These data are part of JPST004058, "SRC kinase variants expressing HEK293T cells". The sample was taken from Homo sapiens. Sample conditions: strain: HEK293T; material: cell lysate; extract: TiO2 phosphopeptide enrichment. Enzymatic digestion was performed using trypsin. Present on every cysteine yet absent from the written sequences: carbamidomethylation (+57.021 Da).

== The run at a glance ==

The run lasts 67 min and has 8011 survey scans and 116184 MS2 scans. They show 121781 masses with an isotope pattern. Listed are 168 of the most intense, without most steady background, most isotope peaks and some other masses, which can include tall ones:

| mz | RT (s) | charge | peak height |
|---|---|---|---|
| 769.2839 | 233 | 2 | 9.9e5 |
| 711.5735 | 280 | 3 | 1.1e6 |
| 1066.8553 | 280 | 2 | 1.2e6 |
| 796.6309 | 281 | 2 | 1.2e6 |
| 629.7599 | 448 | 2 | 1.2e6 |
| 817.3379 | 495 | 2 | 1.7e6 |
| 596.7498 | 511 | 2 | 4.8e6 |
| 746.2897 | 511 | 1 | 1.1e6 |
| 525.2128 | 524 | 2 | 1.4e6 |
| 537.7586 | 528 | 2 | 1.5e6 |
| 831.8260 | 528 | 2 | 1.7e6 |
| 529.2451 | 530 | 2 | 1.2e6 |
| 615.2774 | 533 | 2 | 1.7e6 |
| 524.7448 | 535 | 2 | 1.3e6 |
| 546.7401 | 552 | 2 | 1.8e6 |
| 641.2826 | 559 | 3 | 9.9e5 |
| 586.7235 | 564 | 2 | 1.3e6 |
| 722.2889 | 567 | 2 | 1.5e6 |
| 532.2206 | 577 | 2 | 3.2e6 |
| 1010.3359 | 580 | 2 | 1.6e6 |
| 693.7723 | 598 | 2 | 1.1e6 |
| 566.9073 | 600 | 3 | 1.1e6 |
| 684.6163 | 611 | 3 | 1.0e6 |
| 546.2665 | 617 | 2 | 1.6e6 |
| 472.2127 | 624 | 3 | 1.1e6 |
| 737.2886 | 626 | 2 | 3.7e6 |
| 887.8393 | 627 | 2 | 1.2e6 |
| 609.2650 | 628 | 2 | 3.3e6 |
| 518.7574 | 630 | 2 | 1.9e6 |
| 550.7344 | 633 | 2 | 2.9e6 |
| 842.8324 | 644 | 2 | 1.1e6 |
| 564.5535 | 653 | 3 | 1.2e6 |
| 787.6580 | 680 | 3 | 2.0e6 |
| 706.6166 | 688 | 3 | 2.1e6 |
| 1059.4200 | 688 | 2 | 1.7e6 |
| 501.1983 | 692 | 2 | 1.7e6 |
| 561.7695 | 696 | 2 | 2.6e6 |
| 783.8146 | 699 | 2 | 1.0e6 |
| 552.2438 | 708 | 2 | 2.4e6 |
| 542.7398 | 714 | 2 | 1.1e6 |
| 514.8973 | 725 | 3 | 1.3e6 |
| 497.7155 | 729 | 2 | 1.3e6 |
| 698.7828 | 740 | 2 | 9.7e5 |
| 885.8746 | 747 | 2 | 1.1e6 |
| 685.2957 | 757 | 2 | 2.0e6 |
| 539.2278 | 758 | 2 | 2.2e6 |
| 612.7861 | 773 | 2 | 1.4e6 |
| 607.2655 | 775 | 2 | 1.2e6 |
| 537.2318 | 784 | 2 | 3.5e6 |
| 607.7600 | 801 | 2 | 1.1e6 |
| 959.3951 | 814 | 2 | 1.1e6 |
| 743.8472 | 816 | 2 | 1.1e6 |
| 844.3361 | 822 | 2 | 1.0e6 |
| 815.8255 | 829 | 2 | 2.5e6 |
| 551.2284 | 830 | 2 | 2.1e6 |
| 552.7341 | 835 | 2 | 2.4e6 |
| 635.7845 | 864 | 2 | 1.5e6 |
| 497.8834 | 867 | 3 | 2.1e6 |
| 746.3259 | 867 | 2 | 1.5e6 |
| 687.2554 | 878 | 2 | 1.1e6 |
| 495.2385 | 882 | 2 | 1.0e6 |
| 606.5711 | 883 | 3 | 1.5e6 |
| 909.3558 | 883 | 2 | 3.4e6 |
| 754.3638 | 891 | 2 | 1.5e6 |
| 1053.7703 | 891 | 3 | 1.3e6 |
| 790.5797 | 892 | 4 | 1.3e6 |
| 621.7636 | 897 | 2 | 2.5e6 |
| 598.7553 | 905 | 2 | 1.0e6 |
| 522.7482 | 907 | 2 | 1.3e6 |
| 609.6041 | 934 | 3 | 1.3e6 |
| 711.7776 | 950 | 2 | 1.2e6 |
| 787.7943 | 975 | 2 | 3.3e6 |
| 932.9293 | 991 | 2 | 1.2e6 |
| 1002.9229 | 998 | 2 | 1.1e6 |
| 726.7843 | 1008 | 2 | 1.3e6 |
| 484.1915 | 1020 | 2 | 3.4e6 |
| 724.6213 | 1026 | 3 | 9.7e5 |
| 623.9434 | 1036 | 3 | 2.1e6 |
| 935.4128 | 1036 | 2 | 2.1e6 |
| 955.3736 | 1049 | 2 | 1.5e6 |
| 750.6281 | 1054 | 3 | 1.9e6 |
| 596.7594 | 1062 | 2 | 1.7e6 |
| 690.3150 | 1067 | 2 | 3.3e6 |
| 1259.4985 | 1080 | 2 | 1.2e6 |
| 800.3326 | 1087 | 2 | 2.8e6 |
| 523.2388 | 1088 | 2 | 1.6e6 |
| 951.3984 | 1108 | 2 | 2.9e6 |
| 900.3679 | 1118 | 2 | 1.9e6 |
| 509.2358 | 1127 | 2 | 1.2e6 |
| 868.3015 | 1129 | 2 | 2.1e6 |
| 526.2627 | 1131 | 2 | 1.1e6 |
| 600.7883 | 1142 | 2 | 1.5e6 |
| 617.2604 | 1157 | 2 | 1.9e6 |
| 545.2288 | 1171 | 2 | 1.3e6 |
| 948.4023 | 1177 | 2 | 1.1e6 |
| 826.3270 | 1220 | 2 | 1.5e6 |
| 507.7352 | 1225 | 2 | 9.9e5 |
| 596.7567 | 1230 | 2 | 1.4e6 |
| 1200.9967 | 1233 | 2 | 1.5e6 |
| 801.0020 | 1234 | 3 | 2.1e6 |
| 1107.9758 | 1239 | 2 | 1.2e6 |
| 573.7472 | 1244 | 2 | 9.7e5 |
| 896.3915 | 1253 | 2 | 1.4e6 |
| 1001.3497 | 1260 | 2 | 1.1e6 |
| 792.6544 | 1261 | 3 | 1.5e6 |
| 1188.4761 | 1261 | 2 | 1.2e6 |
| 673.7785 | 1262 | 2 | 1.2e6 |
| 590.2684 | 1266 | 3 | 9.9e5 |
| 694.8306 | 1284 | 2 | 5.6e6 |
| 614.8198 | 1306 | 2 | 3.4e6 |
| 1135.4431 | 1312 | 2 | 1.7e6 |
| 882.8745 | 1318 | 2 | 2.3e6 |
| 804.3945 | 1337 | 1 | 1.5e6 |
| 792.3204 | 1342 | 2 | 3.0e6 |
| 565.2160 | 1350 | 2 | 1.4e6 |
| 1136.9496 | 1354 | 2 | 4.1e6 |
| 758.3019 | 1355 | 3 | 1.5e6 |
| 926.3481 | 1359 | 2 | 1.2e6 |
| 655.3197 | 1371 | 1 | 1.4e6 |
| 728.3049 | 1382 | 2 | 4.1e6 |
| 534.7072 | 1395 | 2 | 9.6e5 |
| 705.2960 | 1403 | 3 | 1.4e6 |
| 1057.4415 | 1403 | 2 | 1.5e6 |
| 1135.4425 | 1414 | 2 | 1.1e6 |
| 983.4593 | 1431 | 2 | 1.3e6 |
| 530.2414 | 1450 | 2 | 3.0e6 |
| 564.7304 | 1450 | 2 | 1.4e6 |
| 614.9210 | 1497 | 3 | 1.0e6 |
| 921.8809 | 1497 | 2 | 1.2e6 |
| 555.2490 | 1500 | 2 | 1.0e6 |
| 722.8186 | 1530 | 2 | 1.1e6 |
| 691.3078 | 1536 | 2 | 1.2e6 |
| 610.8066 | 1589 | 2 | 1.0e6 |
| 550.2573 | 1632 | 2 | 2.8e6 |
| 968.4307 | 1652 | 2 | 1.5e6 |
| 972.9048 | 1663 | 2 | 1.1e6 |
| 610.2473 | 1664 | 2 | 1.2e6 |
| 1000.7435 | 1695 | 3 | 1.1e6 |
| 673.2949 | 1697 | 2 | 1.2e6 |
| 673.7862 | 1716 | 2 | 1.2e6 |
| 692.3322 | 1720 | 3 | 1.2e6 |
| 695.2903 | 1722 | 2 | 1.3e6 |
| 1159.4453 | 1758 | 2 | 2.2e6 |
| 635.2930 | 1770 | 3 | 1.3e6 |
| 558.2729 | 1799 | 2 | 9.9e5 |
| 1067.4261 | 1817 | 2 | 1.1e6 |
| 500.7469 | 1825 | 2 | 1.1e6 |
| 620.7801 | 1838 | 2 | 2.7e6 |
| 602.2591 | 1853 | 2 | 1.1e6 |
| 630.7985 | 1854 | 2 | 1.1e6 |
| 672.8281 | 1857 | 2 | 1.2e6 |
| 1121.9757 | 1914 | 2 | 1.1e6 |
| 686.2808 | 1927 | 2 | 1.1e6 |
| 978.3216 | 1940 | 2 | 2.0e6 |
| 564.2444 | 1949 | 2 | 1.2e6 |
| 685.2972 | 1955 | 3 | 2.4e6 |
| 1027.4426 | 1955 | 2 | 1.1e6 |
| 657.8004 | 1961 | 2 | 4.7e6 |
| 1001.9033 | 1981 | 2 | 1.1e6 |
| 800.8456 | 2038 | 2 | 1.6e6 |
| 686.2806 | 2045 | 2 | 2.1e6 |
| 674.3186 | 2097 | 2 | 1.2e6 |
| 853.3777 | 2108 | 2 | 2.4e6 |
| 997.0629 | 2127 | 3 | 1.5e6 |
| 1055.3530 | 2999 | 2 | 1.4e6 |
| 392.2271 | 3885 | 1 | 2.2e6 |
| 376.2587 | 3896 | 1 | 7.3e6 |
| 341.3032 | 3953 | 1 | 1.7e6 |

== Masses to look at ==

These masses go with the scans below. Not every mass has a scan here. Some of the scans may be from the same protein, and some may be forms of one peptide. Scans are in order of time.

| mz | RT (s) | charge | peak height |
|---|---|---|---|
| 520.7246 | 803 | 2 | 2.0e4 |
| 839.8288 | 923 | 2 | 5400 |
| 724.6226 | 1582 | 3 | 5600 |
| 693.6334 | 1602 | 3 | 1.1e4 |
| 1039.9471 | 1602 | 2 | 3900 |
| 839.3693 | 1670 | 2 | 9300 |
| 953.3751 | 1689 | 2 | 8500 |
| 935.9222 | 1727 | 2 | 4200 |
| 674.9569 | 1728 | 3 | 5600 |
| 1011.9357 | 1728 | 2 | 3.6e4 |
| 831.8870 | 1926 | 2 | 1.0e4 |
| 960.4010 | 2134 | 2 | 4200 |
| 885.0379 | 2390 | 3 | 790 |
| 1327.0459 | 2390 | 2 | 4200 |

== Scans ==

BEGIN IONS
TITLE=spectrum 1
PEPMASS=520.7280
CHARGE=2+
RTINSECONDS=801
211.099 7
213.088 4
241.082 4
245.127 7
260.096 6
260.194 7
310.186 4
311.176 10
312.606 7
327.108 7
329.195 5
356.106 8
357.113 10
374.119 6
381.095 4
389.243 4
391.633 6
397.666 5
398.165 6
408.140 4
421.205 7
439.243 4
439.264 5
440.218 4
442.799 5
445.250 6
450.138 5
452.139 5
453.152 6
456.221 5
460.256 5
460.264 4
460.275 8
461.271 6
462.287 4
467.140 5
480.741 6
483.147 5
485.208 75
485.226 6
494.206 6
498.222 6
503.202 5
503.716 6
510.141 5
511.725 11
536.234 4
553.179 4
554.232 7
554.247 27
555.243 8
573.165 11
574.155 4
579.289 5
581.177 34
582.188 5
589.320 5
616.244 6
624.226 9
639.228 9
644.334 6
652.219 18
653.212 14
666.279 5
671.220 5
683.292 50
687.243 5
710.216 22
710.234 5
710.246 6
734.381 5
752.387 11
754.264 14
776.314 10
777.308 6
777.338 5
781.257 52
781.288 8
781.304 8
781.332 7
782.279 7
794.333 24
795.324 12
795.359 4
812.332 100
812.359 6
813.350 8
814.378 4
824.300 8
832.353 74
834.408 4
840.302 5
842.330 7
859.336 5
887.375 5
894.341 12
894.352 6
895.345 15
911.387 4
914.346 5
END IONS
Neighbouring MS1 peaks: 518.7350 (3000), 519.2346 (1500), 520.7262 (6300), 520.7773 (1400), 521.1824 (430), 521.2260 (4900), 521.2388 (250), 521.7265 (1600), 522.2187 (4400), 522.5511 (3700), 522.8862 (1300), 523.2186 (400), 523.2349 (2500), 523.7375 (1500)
Best hit: AHY[+79.9663]EAEIK
Conf.: 99%
Also possible: n/a
Matched peaks: 260.194 y2 | 389.243 y3 | 452.139 b3 | 460.275 y4 | 485.208 y7^2 | 510.141 int(HY[+79.9663]E) | 511.725 precursor-H2O^2 | 553.179 a4 | 581.177 b4 | 589.320 y5 | 652.219 b5 | 781.257 b6 | 832.353 y6 | 894.341 b7

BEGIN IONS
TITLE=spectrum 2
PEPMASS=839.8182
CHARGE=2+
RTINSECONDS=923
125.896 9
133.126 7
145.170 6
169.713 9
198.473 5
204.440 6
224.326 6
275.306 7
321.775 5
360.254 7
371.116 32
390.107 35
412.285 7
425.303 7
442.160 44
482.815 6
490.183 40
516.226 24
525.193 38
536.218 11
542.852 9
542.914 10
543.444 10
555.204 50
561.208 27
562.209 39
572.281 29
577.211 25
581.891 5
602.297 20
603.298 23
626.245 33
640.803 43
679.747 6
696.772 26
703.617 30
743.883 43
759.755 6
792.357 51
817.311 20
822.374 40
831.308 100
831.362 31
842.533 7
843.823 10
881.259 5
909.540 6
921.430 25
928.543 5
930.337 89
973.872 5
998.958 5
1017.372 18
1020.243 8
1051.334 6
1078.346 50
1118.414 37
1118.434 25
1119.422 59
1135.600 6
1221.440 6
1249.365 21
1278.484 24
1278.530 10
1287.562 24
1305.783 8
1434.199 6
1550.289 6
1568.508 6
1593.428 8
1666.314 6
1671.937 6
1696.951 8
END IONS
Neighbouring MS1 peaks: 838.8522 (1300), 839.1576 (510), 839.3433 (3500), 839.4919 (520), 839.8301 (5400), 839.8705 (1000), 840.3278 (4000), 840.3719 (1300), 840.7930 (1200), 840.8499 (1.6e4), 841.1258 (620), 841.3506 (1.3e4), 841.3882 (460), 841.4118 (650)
Best hit: TADDSATSDY[+79.9663]CPAPK
Conf.: 90%
Also possible: n/a
Matched peaks: 490.183 b5 | 561.208 b6 | 572.281 y5 | 831.308 precursor-NH3^2 | 930.337 y7 | 1017.372 y8 | 1118.414 y9 | 1249.365 b11-H2O

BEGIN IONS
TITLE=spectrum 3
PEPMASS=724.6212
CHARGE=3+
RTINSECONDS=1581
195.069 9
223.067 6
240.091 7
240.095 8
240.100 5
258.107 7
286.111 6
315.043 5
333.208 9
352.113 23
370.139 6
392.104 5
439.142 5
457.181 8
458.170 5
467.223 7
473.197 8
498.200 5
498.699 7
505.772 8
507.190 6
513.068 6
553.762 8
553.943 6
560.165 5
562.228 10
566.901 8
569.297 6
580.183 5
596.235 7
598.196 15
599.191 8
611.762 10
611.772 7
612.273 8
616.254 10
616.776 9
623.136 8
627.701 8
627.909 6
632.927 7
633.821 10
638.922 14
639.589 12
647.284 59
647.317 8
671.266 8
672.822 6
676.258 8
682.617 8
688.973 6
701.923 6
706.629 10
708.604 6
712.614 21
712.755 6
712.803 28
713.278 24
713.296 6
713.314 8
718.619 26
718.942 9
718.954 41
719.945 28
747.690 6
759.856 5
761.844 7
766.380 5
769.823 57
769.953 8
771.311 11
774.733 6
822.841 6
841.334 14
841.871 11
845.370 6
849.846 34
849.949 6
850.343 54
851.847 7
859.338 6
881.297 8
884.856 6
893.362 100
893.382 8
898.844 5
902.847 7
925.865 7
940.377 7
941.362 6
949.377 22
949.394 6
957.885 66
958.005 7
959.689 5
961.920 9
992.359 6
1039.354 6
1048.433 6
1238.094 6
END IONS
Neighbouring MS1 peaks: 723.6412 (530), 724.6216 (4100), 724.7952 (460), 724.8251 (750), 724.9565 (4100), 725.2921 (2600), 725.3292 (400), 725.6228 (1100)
Best hit: EQESCNMANIREY[+79.9663]YER
Conf.: 85%
Also possible: EQESCNMANIREYY[+79.9663]ER (10%)
Matched peaks (best match): 240.100 b2-H2O | 258.107 b2 | 467.223 y3 | 498.200 y6^2 | 611.762 y8^2 | 638.922 y14^3 | 647.284 y9^2 | 712.803 y10^2 | 718.619 precursor-H2O^3 | 718.942 precursor-NH3^3 | 718.954 precursor-H2O^3 13C | 769.823 y11^2 | 841.334 y12-NH3^2 | 849.846 y12^2 | 850.343 y12^2 13C | 884.856 y13-NH3^2 | 893.362 y13^2 | 949.377 y14-NH3^2 | 957.885 y14^2

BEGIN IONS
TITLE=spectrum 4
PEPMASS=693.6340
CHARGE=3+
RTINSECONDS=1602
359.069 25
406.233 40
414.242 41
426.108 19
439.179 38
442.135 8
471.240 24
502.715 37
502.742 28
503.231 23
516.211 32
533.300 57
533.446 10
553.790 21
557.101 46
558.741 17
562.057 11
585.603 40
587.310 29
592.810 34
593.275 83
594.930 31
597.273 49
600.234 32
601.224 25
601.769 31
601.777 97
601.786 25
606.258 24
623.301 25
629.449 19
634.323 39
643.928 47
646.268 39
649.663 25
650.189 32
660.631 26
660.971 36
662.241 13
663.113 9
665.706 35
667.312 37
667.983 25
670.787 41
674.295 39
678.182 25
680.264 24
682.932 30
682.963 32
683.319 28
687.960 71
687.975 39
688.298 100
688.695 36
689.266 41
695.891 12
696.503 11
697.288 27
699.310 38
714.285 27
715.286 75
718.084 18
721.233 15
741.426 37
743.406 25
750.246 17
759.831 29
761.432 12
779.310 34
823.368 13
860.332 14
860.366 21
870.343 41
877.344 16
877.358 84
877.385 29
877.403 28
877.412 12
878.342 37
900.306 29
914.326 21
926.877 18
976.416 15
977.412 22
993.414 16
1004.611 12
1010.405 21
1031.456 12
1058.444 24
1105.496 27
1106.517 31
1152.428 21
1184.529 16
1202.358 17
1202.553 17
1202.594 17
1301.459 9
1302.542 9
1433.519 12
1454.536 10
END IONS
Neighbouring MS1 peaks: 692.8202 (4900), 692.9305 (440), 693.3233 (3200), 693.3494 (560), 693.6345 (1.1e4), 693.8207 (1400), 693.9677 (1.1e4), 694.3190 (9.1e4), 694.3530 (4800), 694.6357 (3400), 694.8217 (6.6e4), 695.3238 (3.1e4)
Best hit: KVY[+79.9663]ENYPTY[+79.9663]DLTERK
Conf.: 85%
Also possible: n/a
Matched peaks: 414.242 y3-H2O | 439.179 b6^2 | 442.135 int(PTY[+79.9663]) | 533.300 y4 | 600.234 b4 | 601.777 y9^2 | 650.189 int(Y[+79.9663]ENY) | 660.971 precursor-H3PO4^3 | 674.295 y10-H2O^2 | 683.319 y10^2 | 687.960 precursor-NH3^3 | 688.298 precursor-NH3^3 13C | 714.285 b5 | 743.406 y6-H2O | 860.332 b6-NH3 | 877.344 b6 | 1058.444 b8-NH3 | 1105.496 y8 | 1184.529 y9-H2O | 1202.553 y9 | 1301.459 b9-NH3 | 1433.519 b10

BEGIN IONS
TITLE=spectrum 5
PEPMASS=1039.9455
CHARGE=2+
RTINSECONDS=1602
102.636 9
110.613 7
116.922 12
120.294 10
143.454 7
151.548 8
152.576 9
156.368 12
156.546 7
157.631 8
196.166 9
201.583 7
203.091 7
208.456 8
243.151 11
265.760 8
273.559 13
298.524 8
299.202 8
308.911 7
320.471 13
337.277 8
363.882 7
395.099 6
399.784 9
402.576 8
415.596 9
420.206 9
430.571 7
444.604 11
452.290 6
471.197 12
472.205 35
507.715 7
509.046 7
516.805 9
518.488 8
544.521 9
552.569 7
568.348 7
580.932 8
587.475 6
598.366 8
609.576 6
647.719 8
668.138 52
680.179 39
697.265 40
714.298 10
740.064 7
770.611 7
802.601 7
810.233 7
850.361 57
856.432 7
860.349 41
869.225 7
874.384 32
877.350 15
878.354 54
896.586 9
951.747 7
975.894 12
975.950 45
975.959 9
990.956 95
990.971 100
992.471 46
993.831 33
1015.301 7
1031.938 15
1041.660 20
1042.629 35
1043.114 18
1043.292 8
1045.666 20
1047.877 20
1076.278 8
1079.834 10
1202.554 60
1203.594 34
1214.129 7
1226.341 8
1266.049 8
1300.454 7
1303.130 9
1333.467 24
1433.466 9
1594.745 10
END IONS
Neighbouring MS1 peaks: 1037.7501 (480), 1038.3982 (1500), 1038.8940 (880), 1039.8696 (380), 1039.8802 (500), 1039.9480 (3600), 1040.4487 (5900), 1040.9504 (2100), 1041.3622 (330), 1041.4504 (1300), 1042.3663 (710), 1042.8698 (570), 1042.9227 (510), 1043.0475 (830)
Same neutral mass as scan 4, at another charge and at about the same time. Recurring here: that scan's b5, b6 and y9.
Best hit: KVY[+79.9663]ENYPTY[+79.9663]DLTERK
Conf.: 85%
Also possible: n/a
Matched peaks: 471.197 b3 | 697.265 b5-NH3 | 714.298 b5 | 877.350 b6 | 975.894 y14^2 | 990.956 precursor-H3PO4^2 | 1202.554 y9 | 1300.454 b9-H2O

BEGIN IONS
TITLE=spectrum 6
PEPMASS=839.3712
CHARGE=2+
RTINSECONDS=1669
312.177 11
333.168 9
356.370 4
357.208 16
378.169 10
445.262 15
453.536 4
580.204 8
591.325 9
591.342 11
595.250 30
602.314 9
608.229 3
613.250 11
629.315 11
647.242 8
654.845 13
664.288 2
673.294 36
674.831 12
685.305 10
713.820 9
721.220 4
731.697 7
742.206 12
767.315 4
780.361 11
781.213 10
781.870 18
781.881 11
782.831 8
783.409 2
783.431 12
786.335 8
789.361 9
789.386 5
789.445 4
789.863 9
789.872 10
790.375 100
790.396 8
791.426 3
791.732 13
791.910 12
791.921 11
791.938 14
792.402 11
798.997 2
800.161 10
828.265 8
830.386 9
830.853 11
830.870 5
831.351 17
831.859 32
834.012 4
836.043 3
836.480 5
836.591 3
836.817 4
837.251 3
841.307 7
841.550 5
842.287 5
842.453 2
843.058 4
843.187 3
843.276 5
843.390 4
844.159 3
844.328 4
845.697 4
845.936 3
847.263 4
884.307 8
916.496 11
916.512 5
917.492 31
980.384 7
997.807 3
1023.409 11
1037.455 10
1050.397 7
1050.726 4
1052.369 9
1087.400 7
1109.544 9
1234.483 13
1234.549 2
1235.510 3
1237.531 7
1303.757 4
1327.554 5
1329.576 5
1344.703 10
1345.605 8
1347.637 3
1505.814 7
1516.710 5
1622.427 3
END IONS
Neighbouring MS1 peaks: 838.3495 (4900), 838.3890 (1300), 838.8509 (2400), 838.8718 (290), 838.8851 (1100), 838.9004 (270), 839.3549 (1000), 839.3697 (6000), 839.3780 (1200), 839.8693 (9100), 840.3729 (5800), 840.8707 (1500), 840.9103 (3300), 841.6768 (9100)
Best hit: NHVDES[+79.9663]PVEFPATR
Conf.: 90%
Also possible: n/a
Matched peaks: 333.168 b3-H2O | 591.325 y5 | 595.250 b5 | 664.288 y11^2 | 713.820 y12^2 | 790.375 precursor-H3PO4^2 | 830.853 precursor-NH3^2 | 831.351 precursor-NH3^2 13C | 831.859 precursor-NH3^2 13C2 | 842.287 b7-NH3 | 916.496 y8 | 1087.400 b9 | 1234.483 b10 | 1327.554 y11

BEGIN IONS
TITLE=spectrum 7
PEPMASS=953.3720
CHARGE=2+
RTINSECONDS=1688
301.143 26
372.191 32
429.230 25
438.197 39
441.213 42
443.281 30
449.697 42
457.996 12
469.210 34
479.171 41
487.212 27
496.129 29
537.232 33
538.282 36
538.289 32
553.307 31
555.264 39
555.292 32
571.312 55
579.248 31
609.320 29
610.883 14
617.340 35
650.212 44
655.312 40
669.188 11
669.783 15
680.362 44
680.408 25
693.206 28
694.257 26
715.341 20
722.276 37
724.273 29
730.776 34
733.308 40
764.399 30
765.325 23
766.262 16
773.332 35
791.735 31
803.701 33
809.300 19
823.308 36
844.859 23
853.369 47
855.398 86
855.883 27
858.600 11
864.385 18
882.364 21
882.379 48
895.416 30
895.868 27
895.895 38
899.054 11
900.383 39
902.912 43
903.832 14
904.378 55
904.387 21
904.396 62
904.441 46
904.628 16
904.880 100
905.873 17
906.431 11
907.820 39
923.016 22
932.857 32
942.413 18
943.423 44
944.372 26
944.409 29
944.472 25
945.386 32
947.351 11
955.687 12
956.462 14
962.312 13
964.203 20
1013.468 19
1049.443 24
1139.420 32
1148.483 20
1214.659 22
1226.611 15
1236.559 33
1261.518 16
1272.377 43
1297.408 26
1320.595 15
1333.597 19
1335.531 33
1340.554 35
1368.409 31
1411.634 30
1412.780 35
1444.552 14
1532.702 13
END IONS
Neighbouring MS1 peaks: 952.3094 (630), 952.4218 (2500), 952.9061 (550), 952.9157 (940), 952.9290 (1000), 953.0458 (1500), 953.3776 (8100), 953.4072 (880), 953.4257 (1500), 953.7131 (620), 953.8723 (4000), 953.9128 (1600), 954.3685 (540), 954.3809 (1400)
Best hit: TRTS[+79.9663]S[+79.9663]EASMDAAYLDK
Conf.: 25%
Also possible: T[+79.9663]RTSS[+79.9663]EASMDAAYLDK (15%); TRT[+79.9663]SS[+79.9663]EASMDAAYLDK (10%); T[+79.9663]RTS[+79.9663]SEASMDAAYLDK (10%)
Matched peaks (best match): 538.289 y4 | 609.320 y5 | 680.362 y6 | 693.206 b5 | 724.273 b6-H3PO4 | 766.262 b13^2 | 904.378 precursor-H3PO4^2 | 944.372 precursor-H2O^2 | 962.312 b8-H2O | 1013.468 y9 | 1297.408 b11

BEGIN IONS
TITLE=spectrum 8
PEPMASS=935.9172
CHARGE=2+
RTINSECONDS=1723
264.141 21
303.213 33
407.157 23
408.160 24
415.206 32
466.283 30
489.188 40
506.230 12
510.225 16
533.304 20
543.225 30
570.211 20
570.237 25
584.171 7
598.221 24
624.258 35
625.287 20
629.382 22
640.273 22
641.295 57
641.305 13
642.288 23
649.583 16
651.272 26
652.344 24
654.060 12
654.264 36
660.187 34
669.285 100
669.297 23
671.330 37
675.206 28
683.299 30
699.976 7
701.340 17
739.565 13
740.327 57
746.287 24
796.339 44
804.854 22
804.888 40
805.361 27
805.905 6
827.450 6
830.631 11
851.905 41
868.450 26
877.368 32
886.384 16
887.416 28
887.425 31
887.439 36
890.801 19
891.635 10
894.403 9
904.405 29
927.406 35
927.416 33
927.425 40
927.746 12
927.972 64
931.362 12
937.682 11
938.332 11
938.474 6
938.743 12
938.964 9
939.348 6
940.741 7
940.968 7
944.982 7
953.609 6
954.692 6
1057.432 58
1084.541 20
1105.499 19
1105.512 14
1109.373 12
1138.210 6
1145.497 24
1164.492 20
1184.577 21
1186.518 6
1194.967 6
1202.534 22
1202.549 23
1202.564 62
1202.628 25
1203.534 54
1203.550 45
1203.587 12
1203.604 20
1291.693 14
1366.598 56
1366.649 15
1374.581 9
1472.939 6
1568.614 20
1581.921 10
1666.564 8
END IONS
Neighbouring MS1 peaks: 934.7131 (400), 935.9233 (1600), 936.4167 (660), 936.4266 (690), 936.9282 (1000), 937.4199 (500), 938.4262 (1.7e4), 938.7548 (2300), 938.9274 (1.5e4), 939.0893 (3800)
Against scan 5, the neutral mass is about 208.06 Da lighter. Recurring here: that scan's y9. Moved by the same mass: that scan's b5 to 506.230 (b4 here), b6 to 669.285 (b5 here).
Best hit: VYENYPTY[+79.9663]DLTERK
Conf.: 98%
Also possible: n/a
Matched peaks: 303.213 y2 | 407.157 int(YEN) | 489.188 b4-NH3 | 506.230 b4 | 533.304 y4 | 641.295 a5 | 651.272 b5-H2O | 669.285 b5 | 683.299 y10^2 | 740.327 y11^2 | 796.339 y12-NH3^2 | 804.854 y12^2 | 805.361 y12^2 13C | 877.368 y13-H2O^2 | 886.384 y13^2 | 927.406 precursor-NH3^2 | 1105.499 y8 | 1202.549 y9 | 1568.614 b12

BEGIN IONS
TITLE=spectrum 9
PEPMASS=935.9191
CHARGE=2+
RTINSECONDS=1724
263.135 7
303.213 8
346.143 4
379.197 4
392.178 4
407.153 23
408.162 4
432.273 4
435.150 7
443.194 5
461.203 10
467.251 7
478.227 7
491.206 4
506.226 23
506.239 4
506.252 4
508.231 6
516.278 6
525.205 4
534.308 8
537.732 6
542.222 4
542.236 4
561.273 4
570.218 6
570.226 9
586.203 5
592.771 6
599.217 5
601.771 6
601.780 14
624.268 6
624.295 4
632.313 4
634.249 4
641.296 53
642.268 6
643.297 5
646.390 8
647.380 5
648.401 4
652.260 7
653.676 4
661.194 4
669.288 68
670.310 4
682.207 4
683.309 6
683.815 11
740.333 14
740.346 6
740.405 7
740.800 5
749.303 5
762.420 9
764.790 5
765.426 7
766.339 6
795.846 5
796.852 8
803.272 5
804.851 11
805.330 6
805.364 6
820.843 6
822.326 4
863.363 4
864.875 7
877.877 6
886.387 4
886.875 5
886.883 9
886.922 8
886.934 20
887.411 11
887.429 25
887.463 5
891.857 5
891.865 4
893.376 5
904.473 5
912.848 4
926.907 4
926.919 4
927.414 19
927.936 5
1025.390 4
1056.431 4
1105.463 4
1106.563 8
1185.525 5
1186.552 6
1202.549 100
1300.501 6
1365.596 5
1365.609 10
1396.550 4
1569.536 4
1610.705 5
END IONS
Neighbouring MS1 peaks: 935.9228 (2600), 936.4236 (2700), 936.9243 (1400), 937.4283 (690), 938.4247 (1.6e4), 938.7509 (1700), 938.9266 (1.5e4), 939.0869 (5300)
Same precursor as scan 8 and at about the same time. Recurring here: that scan's b4, b5, y2, y9, y10^2, y11^2, y12^2 and y13^2.
Best hit: VYENYPTY[+79.9663]DLTERK
Conf.: 99%
Also possible: n/a
Matched peaks: 263.135 b2 | 303.213 y2 | 392.178 b3 | 478.227 a4 | 506.226 b4 | 516.278 y4-NH3 | 570.218 int(YENY) | 592.771 y9-H2O^2 | 601.780 y9^2 | 641.296 a5 | 646.390 y5 | 652.260 b5-NH3 | 669.288 b5 | 683.309 y10^2 | 740.333 y11^2 | 749.303 b6-NH3 | 766.339 b6 | 795.846 y12-H2O^2 | 804.851 y12^2 | 877.877 y13-NH3^2 | 886.387 y13^2 | 886.883 y13^2 13C | 886.934 precursor-H3PO4^2 | 887.429 precursor-H3PO4^2 13C | 926.907 precursor-H2O^2 | 927.414 precursor-NH3^2 | 1185.525 y9-NH3 | 1202.549 y9 | 1365.609 y10

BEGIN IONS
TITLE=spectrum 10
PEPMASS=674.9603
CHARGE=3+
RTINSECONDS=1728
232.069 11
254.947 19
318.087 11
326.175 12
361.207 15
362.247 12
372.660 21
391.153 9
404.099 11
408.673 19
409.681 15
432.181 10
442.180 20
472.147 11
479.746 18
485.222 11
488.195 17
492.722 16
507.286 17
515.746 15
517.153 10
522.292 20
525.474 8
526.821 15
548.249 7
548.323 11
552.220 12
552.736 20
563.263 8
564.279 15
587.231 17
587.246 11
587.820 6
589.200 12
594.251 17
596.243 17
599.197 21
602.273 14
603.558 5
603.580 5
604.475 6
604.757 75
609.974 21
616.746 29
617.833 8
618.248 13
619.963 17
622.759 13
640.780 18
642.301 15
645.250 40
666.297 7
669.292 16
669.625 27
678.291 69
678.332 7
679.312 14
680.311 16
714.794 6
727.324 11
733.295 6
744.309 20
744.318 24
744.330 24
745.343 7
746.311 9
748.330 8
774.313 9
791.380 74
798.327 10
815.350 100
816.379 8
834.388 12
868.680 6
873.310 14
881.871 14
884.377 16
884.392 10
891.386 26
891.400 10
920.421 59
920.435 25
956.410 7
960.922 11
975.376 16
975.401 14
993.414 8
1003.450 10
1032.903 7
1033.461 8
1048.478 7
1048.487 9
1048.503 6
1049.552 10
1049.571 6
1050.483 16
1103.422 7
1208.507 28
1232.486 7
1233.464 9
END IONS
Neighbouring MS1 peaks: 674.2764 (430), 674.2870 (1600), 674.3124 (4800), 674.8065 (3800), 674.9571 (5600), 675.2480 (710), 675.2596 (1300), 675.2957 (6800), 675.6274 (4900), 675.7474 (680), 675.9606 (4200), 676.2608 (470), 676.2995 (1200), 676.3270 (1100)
Best hit: KIY[+79.9663]CVACQELDSDVDK
Conf.: 99%
Also possible: n/a
Matched peaks: 361.207 y3 | 372.660 b5^2 | 485.222 b3 | 488.195 b7^2 | 515.746 y9-H2O^2 | 517.153 int(IY[+79.9663]C) | 552.220 b8^2 | 563.263 y5 | 596.243 y10-NH3^2 | 604.757 y10^2 | 616.746 b9^2 | 642.301 precursor-H3PO4^3 | 645.250 b4 | 669.292 precursor-NH3^3 | 669.625 precursor-NH3^3 13C | 678.291 y6 | 744.318 b5 | 774.313 b12^2 | 791.380 y7 | 798.327 b6-NH3 | 815.350 b6 | 920.421 y8 | 975.376 b7 | 1048.478 y9 | 1103.422 b8 | 1208.507 y10 | 1232.486 b9

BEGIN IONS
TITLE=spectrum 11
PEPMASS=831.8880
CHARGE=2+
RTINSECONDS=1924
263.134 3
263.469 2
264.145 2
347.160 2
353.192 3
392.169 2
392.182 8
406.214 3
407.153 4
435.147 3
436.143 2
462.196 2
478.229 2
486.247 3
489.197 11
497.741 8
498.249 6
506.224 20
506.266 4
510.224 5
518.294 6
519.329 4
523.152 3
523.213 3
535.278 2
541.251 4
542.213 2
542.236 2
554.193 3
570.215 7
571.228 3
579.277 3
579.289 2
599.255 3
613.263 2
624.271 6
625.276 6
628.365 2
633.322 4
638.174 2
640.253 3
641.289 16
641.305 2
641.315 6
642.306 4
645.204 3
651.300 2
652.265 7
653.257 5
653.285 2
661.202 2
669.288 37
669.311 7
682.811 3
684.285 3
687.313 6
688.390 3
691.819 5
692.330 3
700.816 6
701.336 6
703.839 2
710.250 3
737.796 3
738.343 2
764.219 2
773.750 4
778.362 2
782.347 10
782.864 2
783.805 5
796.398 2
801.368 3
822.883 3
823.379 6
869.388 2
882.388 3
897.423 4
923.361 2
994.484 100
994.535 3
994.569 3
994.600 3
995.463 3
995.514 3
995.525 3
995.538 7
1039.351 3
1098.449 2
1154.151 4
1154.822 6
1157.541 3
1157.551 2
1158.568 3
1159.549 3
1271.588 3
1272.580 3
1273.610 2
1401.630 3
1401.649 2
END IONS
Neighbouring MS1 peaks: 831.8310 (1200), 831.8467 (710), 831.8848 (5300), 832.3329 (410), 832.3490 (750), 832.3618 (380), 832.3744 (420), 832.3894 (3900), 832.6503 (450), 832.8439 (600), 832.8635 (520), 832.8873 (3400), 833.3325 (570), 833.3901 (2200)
Against scan 8, this peptide measures about 208.06 Da lighter. The peaks in common include scan 8's b4 and b5. Moved by the same mass, divided by the ion's charge: that scan's y8 to 897.423 (y7 here), y9 to 994.484 (y8 here), y10^2 to 579.277 (y9^2 here), y12^2 to 700.816 (y11^2 here), y13^2 to 782.347 (y12^2 here).
Best hit: VYENYPTYDLTER
Conf.: 99%
Also possible: n/a
Matched peaks: 392.182 b3 | 407.153 int(YEN) | 478.229 a4 | 489.197 b4-NH3 | 497.741 y8^2 | 506.224 b4 | 518.294 y4 | 570.215 int(YENY) | 579.277 y9^2 | 633.322 y5 | 641.289 a5 | 652.265 b5-NH3 | 669.288 b5 | 691.819 y11-H2O^2 | 700.816 y11^2 | 778.362 y6-H2O | 782.347 y12^2 | 796.398 y6 | 822.883 precursor-H2O^2 | 823.379 precursor-NH3^2 | 897.423 y7 | 994.484 y8 | 1157.551 y9 | 1271.588 y10

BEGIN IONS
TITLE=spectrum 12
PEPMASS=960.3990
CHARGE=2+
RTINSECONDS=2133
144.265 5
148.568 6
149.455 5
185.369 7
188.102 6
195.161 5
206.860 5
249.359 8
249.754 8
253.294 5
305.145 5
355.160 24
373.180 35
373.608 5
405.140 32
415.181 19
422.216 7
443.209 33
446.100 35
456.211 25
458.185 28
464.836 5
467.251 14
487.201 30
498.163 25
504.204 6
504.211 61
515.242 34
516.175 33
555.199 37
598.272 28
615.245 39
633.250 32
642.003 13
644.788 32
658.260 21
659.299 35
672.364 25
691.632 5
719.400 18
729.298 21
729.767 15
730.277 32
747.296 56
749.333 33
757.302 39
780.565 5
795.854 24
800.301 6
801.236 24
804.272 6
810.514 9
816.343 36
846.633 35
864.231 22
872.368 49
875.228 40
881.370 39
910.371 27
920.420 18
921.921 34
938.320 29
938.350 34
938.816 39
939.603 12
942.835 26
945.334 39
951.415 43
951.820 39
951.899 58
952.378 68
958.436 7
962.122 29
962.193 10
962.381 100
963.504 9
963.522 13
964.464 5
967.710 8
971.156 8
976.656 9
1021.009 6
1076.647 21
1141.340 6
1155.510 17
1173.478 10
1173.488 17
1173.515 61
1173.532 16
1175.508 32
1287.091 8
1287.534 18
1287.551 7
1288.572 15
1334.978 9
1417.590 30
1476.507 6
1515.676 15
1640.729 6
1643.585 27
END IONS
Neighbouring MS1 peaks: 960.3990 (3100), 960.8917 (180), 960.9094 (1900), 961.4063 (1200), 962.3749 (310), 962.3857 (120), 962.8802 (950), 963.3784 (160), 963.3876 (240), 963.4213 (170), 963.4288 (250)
Best hit: ASMDVENPDY[+79.9663]SEEILK
Conf.: 85%
Also possible: n/a
Matched peaks: 405.140 b4 | 458.185 int(DVEN) | 504.211 b5 | 615.245 b6-H2O | 633.250 b6 | 729.298 b7-H2O | 730.277 b7-NH3 | 747.296 b7 | 749.333 y12-H2O^2 | 801.236 int(PDY[+79.9663]SEE) | 872.368 y14-H2O^2 | 881.370 y14^2 | 951.415 precursor-H2O^2 | 951.899 precursor-NH3^2 | 1155.510 y9-H2O | 1173.515 y9 | 1287.551 y10 | 1515.676 y12 | 1643.585 b14-NH3

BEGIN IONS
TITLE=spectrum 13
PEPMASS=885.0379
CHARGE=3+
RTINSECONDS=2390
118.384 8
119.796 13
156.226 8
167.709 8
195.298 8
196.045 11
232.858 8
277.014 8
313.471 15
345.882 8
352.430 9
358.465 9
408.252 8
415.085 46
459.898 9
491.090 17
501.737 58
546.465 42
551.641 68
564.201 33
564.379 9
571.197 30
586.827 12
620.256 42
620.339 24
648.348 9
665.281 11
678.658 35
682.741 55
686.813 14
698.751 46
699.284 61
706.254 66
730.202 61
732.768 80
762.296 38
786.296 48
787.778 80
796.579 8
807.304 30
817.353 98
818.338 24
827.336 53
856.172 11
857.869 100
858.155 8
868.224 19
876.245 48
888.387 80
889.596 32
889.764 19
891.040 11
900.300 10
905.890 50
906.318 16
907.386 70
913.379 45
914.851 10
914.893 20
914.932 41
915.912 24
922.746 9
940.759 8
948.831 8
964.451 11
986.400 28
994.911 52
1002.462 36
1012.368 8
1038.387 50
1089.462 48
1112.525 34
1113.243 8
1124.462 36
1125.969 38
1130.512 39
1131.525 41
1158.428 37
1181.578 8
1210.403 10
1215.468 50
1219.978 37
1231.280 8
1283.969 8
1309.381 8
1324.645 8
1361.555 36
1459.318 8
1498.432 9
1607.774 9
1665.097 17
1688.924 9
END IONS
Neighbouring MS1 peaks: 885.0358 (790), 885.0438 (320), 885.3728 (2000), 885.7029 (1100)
Best hit: EEFASTCPDDEEIELAY[+79.9663]EQVAK
Conf.: 90%
Also possible: n/a
Matched peaks: 665.281 b6 | 686.813 y11^2 | 699.284 int(PDDEEI) | 807.304 b7-H2O | 817.353 y6 | 857.869 y14-NH3^2 | 888.387 y7 | 905.890 y15-H2O^2 | 914.893 y15^2 | 986.400 y16-NH3^2 | 994.911 y16^2 | 1124.462 y19^2 | 1130.512 y9 | 1131.525 y9 13C

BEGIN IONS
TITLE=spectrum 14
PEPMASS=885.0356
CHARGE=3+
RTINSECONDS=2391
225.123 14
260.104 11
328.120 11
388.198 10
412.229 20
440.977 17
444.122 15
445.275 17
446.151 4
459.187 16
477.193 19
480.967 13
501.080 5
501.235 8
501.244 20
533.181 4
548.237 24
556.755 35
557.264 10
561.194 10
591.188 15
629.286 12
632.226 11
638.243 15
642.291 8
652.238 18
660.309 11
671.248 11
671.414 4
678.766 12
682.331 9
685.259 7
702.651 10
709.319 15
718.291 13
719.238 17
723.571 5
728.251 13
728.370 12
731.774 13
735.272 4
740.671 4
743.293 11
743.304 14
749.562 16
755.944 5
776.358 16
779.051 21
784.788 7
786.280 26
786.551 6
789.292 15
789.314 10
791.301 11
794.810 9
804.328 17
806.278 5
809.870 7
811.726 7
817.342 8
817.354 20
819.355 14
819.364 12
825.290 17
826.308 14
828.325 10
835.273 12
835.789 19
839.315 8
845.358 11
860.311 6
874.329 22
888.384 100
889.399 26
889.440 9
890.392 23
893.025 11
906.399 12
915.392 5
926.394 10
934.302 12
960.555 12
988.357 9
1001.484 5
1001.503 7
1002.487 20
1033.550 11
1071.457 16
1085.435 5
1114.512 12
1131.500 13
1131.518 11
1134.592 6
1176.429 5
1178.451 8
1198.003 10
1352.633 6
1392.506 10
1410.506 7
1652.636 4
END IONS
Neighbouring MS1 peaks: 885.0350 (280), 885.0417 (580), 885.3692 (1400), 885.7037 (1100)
Best hit: EEFASTCPDDEEIELAY[+79.9663]EQVAK
Conf.: 90%
Also possible: n/a
Matched peaks: 445.275 y4 | 459.187 b4-H2O | 477.193 b4 | 501.235 y8^2 | 556.755 y9-H2O^2 | 817.354 y6 | 888.384 y7 | 906.399 y15-NH3^2 | 1001.484 y8 | 1198.003 y20^2 | 1392.506 b12-H2O | 1410.506 b12 | 1652.636 b14

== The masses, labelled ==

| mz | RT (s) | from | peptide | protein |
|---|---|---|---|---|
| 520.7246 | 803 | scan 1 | AHY[+79.9663]EAEIK | GLMN |
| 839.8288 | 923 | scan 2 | TADDSATSDY[+79.9663]CPAPK | DNMT3B |
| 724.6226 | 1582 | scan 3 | EQESCNMANIREY[+79.9663]YER (site uncertain) | UTP6 |
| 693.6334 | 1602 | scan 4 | KVY[+79.9663]ENYPTY[+79.9663]DLTERK | DEK |
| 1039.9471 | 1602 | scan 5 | KVY[+79.9663]ENYPTY[+79.9663]DLTERK | DEK |
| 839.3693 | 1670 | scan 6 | NHVDES[+79.9663]PVEFPATR | DNMT3B |
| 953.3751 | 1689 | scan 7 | TRTS[+79.9663]S[+79.9663]EASMDAAYLDK (only a guess) | OBI1, if the peptide is right |
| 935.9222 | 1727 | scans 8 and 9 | VYENYPTY[+79.9663]DLTERK | DEK |
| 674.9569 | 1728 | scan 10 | KIY[+79.9663]CVACQELDSDVDK | ZNRD2 |
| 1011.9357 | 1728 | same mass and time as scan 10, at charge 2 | KIY[+79.9663]CVACQELDSDVDK | ZNRD2 |
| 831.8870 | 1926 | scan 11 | VYENYPTYDLTER | DEK |
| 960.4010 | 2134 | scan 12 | ASMDVENPDY[+79.9663]SEEILK | UTP6 |
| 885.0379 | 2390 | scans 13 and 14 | EEFASTCPDDEEIELAY[+79.9663]EQVAK | CLIC1 |
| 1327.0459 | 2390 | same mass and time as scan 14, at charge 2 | EEFASTCPDDEEIELAY[+79.9663]EQVAK | CLIC1 |

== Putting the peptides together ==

- Scans 2 and 6: 2 peptides of DNA (cytosine-5)-methyltransferase 3B (DNMT3B, Q9UBC3). These scans cover residues 131-144 and 383-397 of its 853 residues.
- Scans 3 and 12: 2 peptides of U3 small nucleolar RNA-associated protein 6 homolog (UTP6, Q9NYH9). These scans cover residues 203-218 and 520-535 of its 597 residues.
- Scans 4, 5, 8, 9 and 11: 3 peptides of Protein DEK (DEK, P35659). These scans cover residues 349-363 of its 375 residues.